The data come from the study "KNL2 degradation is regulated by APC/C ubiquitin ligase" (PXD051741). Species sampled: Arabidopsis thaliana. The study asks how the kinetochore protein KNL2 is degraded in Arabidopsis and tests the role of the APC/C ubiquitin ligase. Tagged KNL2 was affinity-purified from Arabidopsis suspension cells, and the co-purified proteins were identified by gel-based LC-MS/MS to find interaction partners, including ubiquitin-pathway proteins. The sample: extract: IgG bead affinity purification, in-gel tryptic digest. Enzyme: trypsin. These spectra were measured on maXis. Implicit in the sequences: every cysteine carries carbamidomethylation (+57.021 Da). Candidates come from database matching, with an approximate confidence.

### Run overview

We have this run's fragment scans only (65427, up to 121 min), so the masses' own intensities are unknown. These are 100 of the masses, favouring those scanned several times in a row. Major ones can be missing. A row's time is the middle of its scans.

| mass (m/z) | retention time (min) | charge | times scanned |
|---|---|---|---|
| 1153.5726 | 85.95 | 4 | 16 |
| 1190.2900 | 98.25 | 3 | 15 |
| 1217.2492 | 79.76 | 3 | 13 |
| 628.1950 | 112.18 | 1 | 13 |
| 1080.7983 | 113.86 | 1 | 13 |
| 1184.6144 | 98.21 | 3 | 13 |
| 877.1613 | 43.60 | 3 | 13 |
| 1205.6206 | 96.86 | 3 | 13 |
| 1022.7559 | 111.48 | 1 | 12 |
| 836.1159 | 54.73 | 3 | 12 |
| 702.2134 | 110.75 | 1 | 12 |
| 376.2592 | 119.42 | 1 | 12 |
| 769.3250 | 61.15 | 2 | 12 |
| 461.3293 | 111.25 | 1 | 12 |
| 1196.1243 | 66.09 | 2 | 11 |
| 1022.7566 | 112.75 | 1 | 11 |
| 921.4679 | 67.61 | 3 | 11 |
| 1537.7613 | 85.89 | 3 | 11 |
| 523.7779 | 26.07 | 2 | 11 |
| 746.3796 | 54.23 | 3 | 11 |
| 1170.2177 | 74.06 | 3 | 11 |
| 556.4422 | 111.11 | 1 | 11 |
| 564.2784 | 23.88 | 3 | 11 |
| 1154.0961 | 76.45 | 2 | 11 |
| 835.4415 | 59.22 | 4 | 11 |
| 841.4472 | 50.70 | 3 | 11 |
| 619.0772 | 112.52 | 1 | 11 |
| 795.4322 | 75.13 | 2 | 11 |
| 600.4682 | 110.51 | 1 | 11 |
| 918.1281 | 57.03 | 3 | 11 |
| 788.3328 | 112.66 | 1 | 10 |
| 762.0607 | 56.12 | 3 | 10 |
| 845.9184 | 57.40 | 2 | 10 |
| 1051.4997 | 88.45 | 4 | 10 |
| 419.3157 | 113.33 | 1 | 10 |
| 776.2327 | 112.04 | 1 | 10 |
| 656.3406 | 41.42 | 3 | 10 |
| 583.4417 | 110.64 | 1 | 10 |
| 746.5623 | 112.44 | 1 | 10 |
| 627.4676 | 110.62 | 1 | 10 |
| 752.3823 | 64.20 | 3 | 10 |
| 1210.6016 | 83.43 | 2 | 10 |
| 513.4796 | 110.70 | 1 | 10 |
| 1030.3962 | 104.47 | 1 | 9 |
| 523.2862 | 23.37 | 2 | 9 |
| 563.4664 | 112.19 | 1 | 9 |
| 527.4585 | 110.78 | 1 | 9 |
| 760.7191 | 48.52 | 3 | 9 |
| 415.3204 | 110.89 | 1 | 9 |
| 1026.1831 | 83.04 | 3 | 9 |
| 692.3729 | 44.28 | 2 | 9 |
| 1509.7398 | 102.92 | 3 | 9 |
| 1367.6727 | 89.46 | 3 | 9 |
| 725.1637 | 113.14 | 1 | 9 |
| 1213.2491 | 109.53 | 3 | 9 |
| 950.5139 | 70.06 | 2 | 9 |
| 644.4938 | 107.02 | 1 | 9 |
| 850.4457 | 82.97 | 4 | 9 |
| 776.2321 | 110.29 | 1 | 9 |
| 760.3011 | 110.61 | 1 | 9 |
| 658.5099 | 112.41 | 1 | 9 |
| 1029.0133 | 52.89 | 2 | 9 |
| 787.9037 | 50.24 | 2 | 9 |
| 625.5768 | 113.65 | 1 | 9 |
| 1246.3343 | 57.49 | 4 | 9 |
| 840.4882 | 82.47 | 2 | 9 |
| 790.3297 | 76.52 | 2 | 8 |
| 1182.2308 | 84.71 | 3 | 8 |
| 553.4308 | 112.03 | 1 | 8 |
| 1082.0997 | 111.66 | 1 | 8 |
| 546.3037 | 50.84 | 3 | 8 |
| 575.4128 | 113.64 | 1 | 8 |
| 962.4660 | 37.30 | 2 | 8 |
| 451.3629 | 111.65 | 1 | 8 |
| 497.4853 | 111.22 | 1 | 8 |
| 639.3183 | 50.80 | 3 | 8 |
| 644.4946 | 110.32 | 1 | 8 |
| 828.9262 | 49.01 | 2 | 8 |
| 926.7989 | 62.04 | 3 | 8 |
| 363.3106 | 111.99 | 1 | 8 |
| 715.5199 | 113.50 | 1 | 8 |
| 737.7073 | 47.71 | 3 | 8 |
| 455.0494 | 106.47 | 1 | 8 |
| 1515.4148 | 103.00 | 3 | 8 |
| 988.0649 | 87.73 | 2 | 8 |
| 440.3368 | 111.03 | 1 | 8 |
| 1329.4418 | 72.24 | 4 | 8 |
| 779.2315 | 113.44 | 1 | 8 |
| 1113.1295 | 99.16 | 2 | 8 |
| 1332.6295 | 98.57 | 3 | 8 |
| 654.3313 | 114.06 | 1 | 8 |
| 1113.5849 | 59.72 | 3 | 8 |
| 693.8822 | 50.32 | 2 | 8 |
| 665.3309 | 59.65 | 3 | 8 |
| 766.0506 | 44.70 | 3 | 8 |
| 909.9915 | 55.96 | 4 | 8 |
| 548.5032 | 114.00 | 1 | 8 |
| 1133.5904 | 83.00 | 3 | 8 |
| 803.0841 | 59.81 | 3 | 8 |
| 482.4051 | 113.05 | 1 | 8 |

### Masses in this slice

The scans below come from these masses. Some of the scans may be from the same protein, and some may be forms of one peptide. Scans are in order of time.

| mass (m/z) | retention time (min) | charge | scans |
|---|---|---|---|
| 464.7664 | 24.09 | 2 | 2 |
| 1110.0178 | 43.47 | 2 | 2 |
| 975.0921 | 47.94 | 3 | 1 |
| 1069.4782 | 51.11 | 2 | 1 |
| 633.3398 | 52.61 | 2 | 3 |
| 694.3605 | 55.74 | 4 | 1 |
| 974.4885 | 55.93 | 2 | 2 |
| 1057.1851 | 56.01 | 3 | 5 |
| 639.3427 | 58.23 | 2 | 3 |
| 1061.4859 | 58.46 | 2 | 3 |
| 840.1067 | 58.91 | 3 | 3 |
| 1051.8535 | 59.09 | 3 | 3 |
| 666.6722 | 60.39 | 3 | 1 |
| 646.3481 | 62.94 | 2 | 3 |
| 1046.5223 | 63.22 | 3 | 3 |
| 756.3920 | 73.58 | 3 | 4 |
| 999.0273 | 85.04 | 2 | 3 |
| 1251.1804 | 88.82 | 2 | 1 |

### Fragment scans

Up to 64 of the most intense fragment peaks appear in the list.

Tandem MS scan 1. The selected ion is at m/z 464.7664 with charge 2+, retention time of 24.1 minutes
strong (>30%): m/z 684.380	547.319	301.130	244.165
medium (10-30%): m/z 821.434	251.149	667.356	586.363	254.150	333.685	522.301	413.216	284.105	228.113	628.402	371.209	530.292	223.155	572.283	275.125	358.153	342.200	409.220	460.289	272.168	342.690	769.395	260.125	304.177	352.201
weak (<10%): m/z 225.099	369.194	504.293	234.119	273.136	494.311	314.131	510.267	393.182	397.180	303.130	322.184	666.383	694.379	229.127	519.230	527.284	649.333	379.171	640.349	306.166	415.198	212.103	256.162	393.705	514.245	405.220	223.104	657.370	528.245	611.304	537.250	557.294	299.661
What each peak is:
| m/z | ion |
|---|---|
| 244.165 | y2 |
| 273.136 | a2 |
| 301.130 | b2 |
| 572.283 | b5 |
| 628.402 | y6 |
| 667.356 | b6-H2O |
Peptide candidates:
* YHLTGLPK (0.30)
* another sequence or form (0.70)
Protein: Glutamate synthase 1 [NADH], chloroplastic (GLT1, Q9LV03), if the peptide is right
Further peaks fit a co-eluting peptide: GTLLALHHSATLR/3 at m/z 463.94, with y4 460.289, y5 547.319, y6 684.380, y7 821.434

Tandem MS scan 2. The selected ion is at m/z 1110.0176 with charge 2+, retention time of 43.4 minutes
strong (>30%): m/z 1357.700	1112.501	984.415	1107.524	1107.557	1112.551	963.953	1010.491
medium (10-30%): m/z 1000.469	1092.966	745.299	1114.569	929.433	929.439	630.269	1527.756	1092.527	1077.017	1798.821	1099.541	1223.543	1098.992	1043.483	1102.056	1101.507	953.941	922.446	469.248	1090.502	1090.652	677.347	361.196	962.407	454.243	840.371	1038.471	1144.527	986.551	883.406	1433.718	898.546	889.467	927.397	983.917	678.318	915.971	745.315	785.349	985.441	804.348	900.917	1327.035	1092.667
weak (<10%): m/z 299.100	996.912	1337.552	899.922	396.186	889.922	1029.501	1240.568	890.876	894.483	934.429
What each peak is:
| m/z | ion |
|---|---|
| 361.196 | y2 |
| 804.348 | b9 |
| 929.439 | y7 |
| 934.429 | a11 |
| 962.407 | b11 |
| 1043.483 | y8 |
| 1101.507 | precursor-NH3++ |
| 1144.527 | y9 |
| 1240.568 | y10-NH3 |
Peptide candidates:
* GYAPGSAEASALTNPGNYHWR (0.90)
Protein: Glutamate synthase 1 [NADH], chloroplastic (GLT1, Q9LV03)

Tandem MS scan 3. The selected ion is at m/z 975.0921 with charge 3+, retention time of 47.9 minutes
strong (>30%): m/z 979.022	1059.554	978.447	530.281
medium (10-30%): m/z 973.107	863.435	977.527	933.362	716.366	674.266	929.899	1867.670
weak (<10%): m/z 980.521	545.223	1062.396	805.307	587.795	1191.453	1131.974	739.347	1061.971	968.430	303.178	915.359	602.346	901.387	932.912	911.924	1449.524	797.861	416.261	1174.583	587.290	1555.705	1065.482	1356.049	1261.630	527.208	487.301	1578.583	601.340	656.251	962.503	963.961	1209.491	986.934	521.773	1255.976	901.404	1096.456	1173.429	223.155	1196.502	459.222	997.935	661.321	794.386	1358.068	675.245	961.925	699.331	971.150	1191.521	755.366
What each peak is:
| m/z | ion |
|---|---|
| 661.321 | b6 |
| 901.387 | y15++ |
| 929.899 | y16++ |
| 1065.482 | b9 |
| 1131.974 | y19++ |
| 1196.502 | y20++ |
| 1356.049 | y23++ |
Peptide candidates:
* IVTSMECMIGPEGDLTETTEEQCHR (0.60)
* another sequence or form (0.40)
Protein: Glutamate synthase 1 [NADH], chloroplastic (GLT1, Q9LV03), if the peptide is right
Further peaks fit a co-eluting peptide: GEETQEMQEEEEESSDPVFDNAIQR/3 at m/z 976.08, with y2 303.178, y3 416.261, y4 487.301, b5 545.223, y5 601.340, b6 674.266, y6 716.366, b7 805.307, y7 863.435, b8 933.362, y8 962.503, y9 1059.554, y10 1174.583, b10 1191.453, b12 1449.524, b13 1578.583, b16 1867.670

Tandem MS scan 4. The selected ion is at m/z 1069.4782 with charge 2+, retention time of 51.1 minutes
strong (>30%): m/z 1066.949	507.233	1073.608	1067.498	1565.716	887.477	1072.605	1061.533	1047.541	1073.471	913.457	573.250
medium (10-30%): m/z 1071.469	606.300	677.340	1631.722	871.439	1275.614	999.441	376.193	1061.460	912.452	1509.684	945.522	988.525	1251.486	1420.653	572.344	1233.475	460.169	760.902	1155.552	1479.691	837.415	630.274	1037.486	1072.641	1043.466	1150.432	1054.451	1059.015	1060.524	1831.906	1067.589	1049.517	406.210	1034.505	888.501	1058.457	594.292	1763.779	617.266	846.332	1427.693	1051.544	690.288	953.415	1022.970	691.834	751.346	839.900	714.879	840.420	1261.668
What each peak is:
| m/z | ion |
|---|---|
| 376.193 | y3 |
| 460.169 | b5 |
| 507.233 | y4 |
| 573.250 | b6 |
| 606.300 | y5 |
| 630.274 | b7 |
| 677.340 | y6 |
| 839.900 | y16++ |
| 846.332 | b9-H2O |
| 887.477 | y8 |
| 988.525 | y9 |
| 1037.486 | precursor-CH4SO++ |
| 1150.432 | b12 |
| 1233.475 | b13-H2O |
| 1251.486 | b13 |
| 1565.716 | y15 |
| 1631.722 | b17 |
Peptide candidates:
* DGSEALGSM[Oxidation]GNDTPLAVMSNR (0.90)
Protein: Glutamate synthase 1 [NADH], chloroplastic (GLT1, Q9LV03)

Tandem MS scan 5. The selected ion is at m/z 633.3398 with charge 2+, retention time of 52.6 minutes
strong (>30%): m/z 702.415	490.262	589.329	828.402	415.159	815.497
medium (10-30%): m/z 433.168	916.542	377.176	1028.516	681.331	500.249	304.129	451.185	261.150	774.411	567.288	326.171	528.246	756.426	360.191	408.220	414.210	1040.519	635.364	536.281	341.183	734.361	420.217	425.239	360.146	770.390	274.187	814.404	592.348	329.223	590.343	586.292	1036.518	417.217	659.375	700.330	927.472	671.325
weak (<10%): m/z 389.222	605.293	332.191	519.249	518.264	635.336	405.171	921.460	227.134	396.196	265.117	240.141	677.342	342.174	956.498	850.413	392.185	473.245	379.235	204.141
What each peak is:
| m/z | ion |
|---|---|
| 360.146 | y3-NH3 |
| 377.176 | y3 |
| 433.168 | b4-H2O |
| 451.185 | b4 |
| 490.262 | y4 |
| 589.329 | y5 |
| 677.342 | b6 |
| 702.415 | y6 |
| 815.497 | y7 |
| 916.542 | y8 |
Peptide candidates:
* EGYTLLVLSDR (0.99)
Protein: Glutamate synthase 1 [NADH], chloroplastic (GLT1, Q9LV03)

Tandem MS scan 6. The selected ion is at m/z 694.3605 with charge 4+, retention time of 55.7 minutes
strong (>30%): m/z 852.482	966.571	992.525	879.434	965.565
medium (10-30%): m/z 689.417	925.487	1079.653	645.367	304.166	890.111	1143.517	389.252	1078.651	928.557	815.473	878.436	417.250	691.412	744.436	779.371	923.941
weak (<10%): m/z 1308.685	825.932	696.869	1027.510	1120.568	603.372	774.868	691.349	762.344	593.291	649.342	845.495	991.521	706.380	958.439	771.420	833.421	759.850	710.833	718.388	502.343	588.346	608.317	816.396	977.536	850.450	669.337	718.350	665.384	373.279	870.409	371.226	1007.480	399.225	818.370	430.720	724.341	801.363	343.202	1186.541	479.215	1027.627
What each peak is:
| m/z | ion |
|---|---|
| 588.346 | y5 |
| 645.367 | y6 |
| 744.436 | y7 |
| 771.420 | y22+++ |
| 815.473 | y8 |
| 923.941 | b17++ |
| 928.557 | y9 |
| 1007.480 | b19-NH3++ |
| 1027.627 | y10 |
Peptide candidates:
* DPSYSLDGLKEENDAIVLAVGSTKPR (0.90)
Protein: Glutamate synthase 1 [NADH], chloroplastic (GLT1, Q9LV03)

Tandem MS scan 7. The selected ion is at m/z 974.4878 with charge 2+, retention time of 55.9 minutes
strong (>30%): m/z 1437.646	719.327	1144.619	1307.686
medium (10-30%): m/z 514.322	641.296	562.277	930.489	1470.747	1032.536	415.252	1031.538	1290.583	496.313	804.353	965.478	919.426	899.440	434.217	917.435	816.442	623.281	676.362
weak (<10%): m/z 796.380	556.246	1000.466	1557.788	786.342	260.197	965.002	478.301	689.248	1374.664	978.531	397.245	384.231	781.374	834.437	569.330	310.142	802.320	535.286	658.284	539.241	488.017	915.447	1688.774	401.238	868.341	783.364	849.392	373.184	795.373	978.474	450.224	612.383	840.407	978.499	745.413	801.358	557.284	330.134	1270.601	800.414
What each peak is:
| m/z | ion |
|---|---|
| 260.197 | y2 |
| 373.184 | b4-H2O |
| 612.383 | y5-H2O |
| 623.281 | b6-H2O |
| 641.296 | b6 |
| 745.413 | y6 |
| 786.342 | b7-H2O |
| 804.353 | b7 |
| 816.442 | y7 |
| 899.440 | b8-H2O |
| 917.435 | b8 |
| 930.489 | y8 |
| 965.478 | precursor-H2O++ |
| 1000.466 | b9-H2O |
| 1031.538 | y9 |
| 1032.536 | y9 M+1 |
| 1144.619 | y10 |
| 1307.686 | y11 |
| 1470.747 | y12 |
| 1557.788 | y13 |
| 1688.774 | b15 |
Peptide candidates:
* FGVSSYYLTNADELQIK (0.99)
Protein: Glutamate synthase 1 [NADH], chloroplastic (GLT1, Q9LV03)

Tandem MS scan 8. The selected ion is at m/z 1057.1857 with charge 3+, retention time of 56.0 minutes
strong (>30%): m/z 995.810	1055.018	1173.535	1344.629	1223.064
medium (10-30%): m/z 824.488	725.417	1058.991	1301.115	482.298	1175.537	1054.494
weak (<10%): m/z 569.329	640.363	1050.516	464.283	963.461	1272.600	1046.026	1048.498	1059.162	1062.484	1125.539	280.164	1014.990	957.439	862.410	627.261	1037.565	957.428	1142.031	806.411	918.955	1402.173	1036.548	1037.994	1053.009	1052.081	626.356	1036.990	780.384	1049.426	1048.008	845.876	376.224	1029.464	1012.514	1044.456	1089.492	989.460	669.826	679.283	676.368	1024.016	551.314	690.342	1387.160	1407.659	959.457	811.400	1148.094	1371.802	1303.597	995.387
What each peak is:
| m/z | ion |
|---|---|
| 464.283 | b5-H2O |
| 482.298 | b5 |
| 551.314 | b6-H2O |
| 569.329 | b6 |
| 626.356 | b7 |
| 725.417 | b8 |
| 824.488 | b9 |
| 963.461 | y28+++ |
| 995.810 | y29+++ |
| 1089.492 | y20++ |
| 1173.535 | y22++ |
| 1223.064 | y23++ |
| 1272.600 | y24++ |
| 1301.115 | y25++ |
| 1344.629 | y26++ |
Peptide candidates:
* IAPSISGVVPASNDDDSM[Oxidation]ESM[Oxidation]GIHGLLSPLK (0.60)
* another sequence or form (0.40)
Protein: Glutamate synthase 1 [NADH], chloroplastic (GLT1, Q9LV03), if the peptide is right

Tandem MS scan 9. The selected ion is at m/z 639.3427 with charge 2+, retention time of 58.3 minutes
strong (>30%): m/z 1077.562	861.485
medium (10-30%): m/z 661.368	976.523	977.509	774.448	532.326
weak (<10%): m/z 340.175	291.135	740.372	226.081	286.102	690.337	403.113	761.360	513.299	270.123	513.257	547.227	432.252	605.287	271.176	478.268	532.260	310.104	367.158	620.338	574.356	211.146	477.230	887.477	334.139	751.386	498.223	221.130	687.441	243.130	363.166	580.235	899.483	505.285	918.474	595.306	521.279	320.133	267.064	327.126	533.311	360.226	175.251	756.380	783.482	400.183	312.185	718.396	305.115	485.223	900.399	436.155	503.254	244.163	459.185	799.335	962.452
What each peak is:
| m/z | ion |
|---|---|
| 271.176 | y2-NH3 |
| 532.326 | y4 |
| 661.368 | y5 |
| 774.448 | y6 |
| 861.485 | y7 |
| 976.523 | y8 |
| 1077.562 | y9 |
Peptide candidates:
* TVTDSLEMLIR (0.99)
Protein: Glutamate synthase 1 [NADH], chloroplastic (GLT1, Q9LV03)

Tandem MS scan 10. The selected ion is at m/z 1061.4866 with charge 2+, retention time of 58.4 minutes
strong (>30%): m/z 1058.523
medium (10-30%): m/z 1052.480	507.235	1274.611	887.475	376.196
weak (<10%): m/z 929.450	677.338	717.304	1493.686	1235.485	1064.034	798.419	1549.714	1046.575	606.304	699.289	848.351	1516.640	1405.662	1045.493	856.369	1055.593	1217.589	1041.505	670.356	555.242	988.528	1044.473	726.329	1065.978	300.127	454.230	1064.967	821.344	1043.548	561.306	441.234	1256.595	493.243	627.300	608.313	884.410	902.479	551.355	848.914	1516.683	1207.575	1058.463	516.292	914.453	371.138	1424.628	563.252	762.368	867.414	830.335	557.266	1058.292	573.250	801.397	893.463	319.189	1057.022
Relative to scan 4, the neutral mass is about 15.98 Da lighter. Shared peaks include that scan's b6, y3, y4, y5, y6, y8 and y9. Shifted by that mass: scan 4's b13 to 1235.485, y15 to 1549.714.
What each peak is:
| m/z | ion |
|---|---|
| 376.196 | y3 |
| 507.235 | y4 |
| 555.242 | b6-H2O |
| 573.250 | b6 |
| 606.304 | y5 |
| 677.338 | y6 |
| 699.289 | b8-H2O |
| 717.304 | b8 |
| 830.335 | b9-H2O |
| 848.351 | b9 |
| 867.414 | y17++ |
| 887.475 | y8 |
| 988.528 | y9 |
| 1052.480 | precursor-H2O++ |
| 1217.589 | y11 |
| 1235.485 | b13 |
| 1256.595 | y12-H2O |
| 1274.611 | y12 |
| 1405.662 | y13 |
| 1516.640 | b16 |
| 1549.714 | y15 |
Peptide candidates:
* DGSEALGSMGNDTPLAVMSNR (0.90)
Protein: Glutamate synthase 1 [NADH], chloroplastic (GLT1, Q9LV03)

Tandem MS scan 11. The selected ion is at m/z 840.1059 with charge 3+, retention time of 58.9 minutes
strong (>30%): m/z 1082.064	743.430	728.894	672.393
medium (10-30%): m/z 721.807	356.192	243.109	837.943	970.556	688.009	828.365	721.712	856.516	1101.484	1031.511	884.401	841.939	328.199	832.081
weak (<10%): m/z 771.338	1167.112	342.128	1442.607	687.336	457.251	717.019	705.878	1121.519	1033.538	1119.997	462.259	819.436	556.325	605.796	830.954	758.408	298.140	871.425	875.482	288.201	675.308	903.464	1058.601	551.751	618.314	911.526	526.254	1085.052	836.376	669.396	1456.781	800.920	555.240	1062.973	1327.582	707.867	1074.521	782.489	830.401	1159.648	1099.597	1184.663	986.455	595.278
What each peak is:
| m/z | ion |
|---|---|
| 243.109 | b3 |
| 288.201 | y2 |
| 328.199 | a4 |
| 356.192 | b4 |
| 819.436 | y15++ |
| 1033.538 | y18++ |
| 1082.064 | y19++ |
| 1167.112 | y21++ |
Peptide candidates:
* NAGLPWELGLAETHQTLVANDLR (0.90)
Protein: Glutamate synthase 1 [NADH], chloroplastic (GLT1, Q9LV03)

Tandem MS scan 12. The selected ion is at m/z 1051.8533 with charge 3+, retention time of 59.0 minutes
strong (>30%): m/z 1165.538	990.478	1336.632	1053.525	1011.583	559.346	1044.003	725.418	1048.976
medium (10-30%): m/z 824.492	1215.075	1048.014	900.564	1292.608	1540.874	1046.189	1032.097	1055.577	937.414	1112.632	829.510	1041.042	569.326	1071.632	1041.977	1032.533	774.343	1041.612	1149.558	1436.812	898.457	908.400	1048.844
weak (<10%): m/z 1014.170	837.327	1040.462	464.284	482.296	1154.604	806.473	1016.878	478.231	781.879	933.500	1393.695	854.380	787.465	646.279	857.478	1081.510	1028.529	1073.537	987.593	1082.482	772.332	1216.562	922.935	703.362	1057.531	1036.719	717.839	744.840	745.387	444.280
What each peak is:
| m/z | ion |
|---|---|
| 444.280 | y4 |
| 464.284 | b5-H2O |
| 482.296 | b5 |
| 569.326 | b6 |
| 725.418 | b8 |
| 806.473 | b9-H2O |
| 824.492 | b9 |
| 990.478 | y29+++ |
| 1046.189 | precursor-NH3+++ |
| 1081.510 | y20++ |
| 1165.538 | y22++ |
| 1215.075 | y23++ |
| 1336.632 | y26++ |
Peptide candidates:
* IAPSISGVVPASNDDDSMESM[Oxidation]GIHGLLSPLK (0.35)
* IAPSISGVVPASNDDDSM[Oxidation]ESMGIHGLLSPLK (0.25)
* another sequence or form (0.40)
The doubt is over which residue is modified.
Protein: Glutamate synthase 1 [NADH], chloroplastic (GLT1, Q9LV03), if the peptide is right

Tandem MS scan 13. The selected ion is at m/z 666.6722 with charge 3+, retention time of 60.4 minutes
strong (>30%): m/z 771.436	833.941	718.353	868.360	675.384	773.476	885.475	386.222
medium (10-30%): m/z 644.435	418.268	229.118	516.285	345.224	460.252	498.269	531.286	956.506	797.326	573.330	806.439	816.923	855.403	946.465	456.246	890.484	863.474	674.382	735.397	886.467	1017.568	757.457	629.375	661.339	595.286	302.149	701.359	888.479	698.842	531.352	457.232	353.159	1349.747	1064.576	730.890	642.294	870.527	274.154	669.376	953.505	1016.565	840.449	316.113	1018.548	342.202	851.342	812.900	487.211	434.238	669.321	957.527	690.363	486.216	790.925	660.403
What each peak is:
| m/z | ion |
|---|---|
| 353.159 | a3 |
| 418.268 | y4 |
| 531.352 | y5 |
| 644.435 | y6 |
| 773.476 | y7 |
| 797.326 | b7 |
| 851.342 | b8-NH3 |
| 868.360 | b8 |
| 1016.565 | y9 |
| 1017.568 | y9 M+1 |
Peptide candidates:
* QDHGLDMALDQELIALSK as its M+1 isotope (0.90)
Protein: Glutamate synthase 1 [NADH], chloroplastic (GLT1, Q9LV03)

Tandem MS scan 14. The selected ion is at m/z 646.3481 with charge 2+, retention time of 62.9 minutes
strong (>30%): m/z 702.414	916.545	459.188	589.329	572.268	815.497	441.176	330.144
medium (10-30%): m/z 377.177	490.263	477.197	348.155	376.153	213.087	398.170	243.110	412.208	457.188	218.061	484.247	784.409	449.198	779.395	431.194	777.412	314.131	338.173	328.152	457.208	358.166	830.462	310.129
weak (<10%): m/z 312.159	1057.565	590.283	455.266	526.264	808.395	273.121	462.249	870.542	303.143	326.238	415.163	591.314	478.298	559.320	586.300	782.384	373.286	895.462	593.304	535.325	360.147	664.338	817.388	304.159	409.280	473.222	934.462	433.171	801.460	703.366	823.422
Relative to scan 5, this peptide measures about 26.02 Da heavier. The peaks in common include that scan's y3, y4, y5, y6, y7 and y8. Moved by the same mass: scan 5's b4 to 477.197, b6 to 703.366.
What each peak is:
| m/z | ion |
|---|---|
| 213.087 | b2 |
| 273.121 | y2-NH3 |
| 348.155 | a3 |
| 360.147 | y3-NH3 |
| 376.153 | b3 |
| 377.177 | y3 |
| 459.188 | b4-H2O |
| 477.197 | b4 |
| 490.263 | y4 |
| 572.268 | b5-H2O |
| 589.329 | y5 |
| 590.283 | b5 |
| 702.414 | y6 |
| 703.366 | b6 |
| 815.497 | y7 |
| 916.545 | y8 |
Peptide candidates:
* [Delta:H(2)C(2)]-EGYTLLVLSDR (0.90)
Protein: Glutamate synthase 1 [NADH], chloroplastic (GLT1, Q9LV03)

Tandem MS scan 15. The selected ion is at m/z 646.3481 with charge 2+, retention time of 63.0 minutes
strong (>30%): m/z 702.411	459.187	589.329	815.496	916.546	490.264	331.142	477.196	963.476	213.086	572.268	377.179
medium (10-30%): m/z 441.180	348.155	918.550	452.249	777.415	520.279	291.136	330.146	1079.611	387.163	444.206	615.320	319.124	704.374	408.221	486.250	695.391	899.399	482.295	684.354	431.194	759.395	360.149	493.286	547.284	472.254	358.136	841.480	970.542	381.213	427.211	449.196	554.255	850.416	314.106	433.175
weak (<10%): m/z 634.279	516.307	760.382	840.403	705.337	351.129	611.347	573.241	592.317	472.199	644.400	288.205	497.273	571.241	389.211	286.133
The same precursor as scan 14 and at about the same time. Recurring here: scan 14's b2, b4, y3, y4, y5, y6, y7 and y8.
What each peak is:
| m/z | ion |
|---|---|
| 213.086 | b2 |
| 348.155 | a3 |
| 358.136 | b3-H2O |
| 360.149 | y3-NH3 |
| 377.179 | y3 |
| 459.187 | b4-H2O |
| 472.254 | y4-H2O |
| 477.196 | b4 |
| 490.264 | y4 |
| 572.268 | b5-H2O |
| 589.329 | y5 |
| 702.411 | y6 |
| 815.496 | y7 |
| 916.546 | y8 |
| 1079.611 | y9 |
Peptide candidates:
* [Delta:H(2)C(2)]-EGYTLLVLSDR (0.90)
Protein: Glutamate synthase 1 [NADH], chloroplastic (GLT1, Q9LV03)

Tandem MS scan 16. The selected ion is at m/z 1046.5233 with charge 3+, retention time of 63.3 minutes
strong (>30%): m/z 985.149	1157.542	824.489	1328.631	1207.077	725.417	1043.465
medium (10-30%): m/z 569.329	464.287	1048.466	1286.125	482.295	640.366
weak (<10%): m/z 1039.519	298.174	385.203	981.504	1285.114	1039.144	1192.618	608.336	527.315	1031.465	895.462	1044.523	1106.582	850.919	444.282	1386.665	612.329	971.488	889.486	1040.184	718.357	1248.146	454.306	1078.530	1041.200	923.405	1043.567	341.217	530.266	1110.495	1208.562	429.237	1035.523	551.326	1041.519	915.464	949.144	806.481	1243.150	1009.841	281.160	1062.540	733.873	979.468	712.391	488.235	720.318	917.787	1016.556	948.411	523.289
What each peak is:
| m/z | ion |
|---|---|
| 298.174 | PSI internal |
| 444.282 | y4 |
| 464.287 | b5-H2O |
| 482.295 | b5 |
| 551.326 | b6-H2O |
| 569.329 | b6 |
| 608.336 | b7-H2O |
| 725.417 | b8 |
| 806.481 | b9-H2O |
| 824.489 | b9 |
| 985.149 | y29+++ |
| 1157.542 | y22++ |
| 1207.077 | y23++ |
| 1285.114 | y25++ |
| 1328.631 | y26++ |
Peptide candidates:
* IAPSISGVVPASNDDDSMESMGIHGLLSPLK (0.60)
* another sequence or form (0.40)
Protein: Glutamate synthase 1 [NADH], chloroplastic (GLT1, Q9LV03), if the peptide is right

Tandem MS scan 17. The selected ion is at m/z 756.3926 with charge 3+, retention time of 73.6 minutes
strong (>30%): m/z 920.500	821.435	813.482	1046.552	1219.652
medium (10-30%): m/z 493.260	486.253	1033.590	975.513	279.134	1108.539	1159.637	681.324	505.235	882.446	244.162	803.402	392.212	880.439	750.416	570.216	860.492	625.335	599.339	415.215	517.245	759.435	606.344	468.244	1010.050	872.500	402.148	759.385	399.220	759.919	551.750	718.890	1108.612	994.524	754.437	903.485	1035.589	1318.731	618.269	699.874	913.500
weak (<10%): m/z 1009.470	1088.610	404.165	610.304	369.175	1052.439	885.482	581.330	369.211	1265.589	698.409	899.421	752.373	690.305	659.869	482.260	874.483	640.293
What each peak is:
| m/z | ion |
|---|---|
| 244.162 | y2 |
| 505.235 | b9++ |
| 681.324 | b6 |
| 752.373 | b7 |
| 860.492 | y7 |
| 880.439 | b8 |
| 899.421 | b16++ |
| 975.513 | y8 |
| 1009.470 | b9 |
| 1046.552 | y9 |
| 1108.539 | b10 |
| 1159.637 | y10 |
Peptide candidates:
* HTNSQLAQEVLADFENLLPK (0.99)
Protein: Glutamate synthase 1 [NADH], chloroplastic (GLT1, Q9LV03)

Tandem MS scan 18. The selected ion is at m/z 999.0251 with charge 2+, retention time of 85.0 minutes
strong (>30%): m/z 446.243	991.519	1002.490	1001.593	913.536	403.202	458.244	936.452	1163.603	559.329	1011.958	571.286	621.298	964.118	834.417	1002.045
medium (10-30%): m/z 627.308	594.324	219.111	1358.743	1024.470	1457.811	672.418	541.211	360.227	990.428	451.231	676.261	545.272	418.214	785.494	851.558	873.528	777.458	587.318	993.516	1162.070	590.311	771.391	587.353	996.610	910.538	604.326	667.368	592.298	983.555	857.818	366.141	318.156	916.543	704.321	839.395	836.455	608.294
What each peak is:
| m/z | ion |
|---|---|
| 219.111 | b2 |
| 446.243 | y4 |
| 559.329 | y5 |
| 621.298 | b6-H2O |
| 672.418 | y6 |
| 785.494 | y7 |
| 839.395 | b8 |
| 916.543 | y8 |
| 1358.743 | y12 |
| 1457.811 | y13 |
Peptide candidates:
* AFGYTVEALEMLLLPMAK (0.99)
Protein: Glutamate synthase 1 [NADH], chloroplastic (GLT1, Q9LV03)

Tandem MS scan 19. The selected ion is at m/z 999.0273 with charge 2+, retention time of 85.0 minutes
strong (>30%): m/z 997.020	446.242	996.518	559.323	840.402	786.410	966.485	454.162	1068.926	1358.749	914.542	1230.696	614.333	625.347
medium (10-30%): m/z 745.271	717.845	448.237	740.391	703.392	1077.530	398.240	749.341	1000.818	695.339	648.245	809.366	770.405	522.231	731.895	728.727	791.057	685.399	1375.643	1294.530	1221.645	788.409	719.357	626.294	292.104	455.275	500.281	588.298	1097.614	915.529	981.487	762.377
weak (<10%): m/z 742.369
The same precursor as scan 18 and at about the same time. Recurring here: that scan's y4, y5 and y12.
What each peak is:
| m/z | ion |
|---|---|
| 446.242 | y4 |
| 522.231 | b5-H2O |
| 559.323 | y5 |
| 1358.749 | y12 |
Peptide candidates:
* AFGYTVEALEMLLLPMAK (0.60)
* another sequence or form (0.40)
Protein: Glutamate synthase 1 [NADH], chloroplastic (GLT1, Q9LV03), if the peptide is right

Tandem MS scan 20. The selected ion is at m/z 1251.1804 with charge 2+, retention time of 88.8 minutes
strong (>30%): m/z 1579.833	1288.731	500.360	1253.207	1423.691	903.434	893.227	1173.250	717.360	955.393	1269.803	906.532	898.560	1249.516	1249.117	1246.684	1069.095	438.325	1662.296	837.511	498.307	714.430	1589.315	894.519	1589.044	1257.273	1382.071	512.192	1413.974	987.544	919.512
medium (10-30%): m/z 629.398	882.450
What each peak is:
| m/z | ion |
|---|---|
| 500.360 | y4 |
| 629.398 | y5 |
| 837.511 | b8 |
| 898.560 | y8 |
| 906.532 | b9-H2O |
| 1288.731 | y12 |
Peptide candidates:
* LLPIVDVSSSDSGAFDGVLELLVR (0.60)
* another sequence or form (0.40)
Protein: Glutamate synthase 1 [NADH], chloroplastic (GLT1, Q9LV03), if the peptide is right

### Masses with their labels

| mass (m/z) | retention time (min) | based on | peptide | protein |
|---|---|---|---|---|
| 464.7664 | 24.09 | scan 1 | YHLTGLPK (only a guess) | GLT1, if the peptide is right |
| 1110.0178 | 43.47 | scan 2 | GYAPGSAEASALTNPGNYHWR | GLT1 |
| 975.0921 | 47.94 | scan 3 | IVTSMECMIGPEGDLTETTEEQCHR (uncertain) | GLT1, if the peptide is right |
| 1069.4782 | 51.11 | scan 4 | DGSEALGSM[Oxidation]GNDTPLAVMSNR | GLT1 |
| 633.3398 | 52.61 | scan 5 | EGYTLLVLSDR | GLT1 |
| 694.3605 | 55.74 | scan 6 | DPSYSLDGLKEENDAIVLAVGSTKPR | GLT1 |
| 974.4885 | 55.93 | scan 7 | FGVSSYYLTNADELQIK | GLT1 |
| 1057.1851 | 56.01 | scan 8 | IAPSISGVVPASNDDDSM[Oxidation]ESM[Oxidation]GIHGLLSPLK (uncertain) | GLT1, if the peptide is right |
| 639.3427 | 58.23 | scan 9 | TVTDSLEMLIR | GLT1 |
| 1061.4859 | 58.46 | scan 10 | DGSEALGSMGNDTPLAVMSNR | GLT1 |
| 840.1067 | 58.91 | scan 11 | NAGLPWELGLAETHQTLVANDLR | GLT1 |
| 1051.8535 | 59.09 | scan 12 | IAPSISGVVPASNDDDSMESM[Oxidation]GIHGLLSPLK (only a guess) | GLT1, if the peptide is right |
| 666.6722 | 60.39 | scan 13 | QDHGLDMALDQELIALSK as its M+1 isotope | GLT1 |
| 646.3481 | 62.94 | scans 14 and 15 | [Delta:H(2)C(2)]-EGYTLLVLSDR | GLT1 |
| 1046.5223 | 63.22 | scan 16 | IAPSISGVVPASNDDDSMESMGIHGLLSPLK (uncertain) | GLT1, if the peptide is right |
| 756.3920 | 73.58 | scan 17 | HTNSQLAQEVLADFENLLPK | GLT1 |
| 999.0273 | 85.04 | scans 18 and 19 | AFGYTVEALEMLLLPMAK | GLT1 |
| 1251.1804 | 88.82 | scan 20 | LLPIVDVSSSDSGAFDGVLELLVR (uncertain) | GLT1, if the peptide is right |

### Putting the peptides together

- Scans 2, 4, 5, 6, 7, 9, 10, 11, 13, 14, 15, 17 and 18: 10 peptides of Glutamate synthase 1 [NADH], chloroplastic (GLT1, Q9LV03). These scans cover residues 133-143, 596-634, 744-754, 921-941, 1077-1093, 1202-1224, 1370-1387, 1601-1620 and 1922-1947 of its 2208 residues. Scans 1, 3, 8, 12, 16, 19 and 20 may belong here too.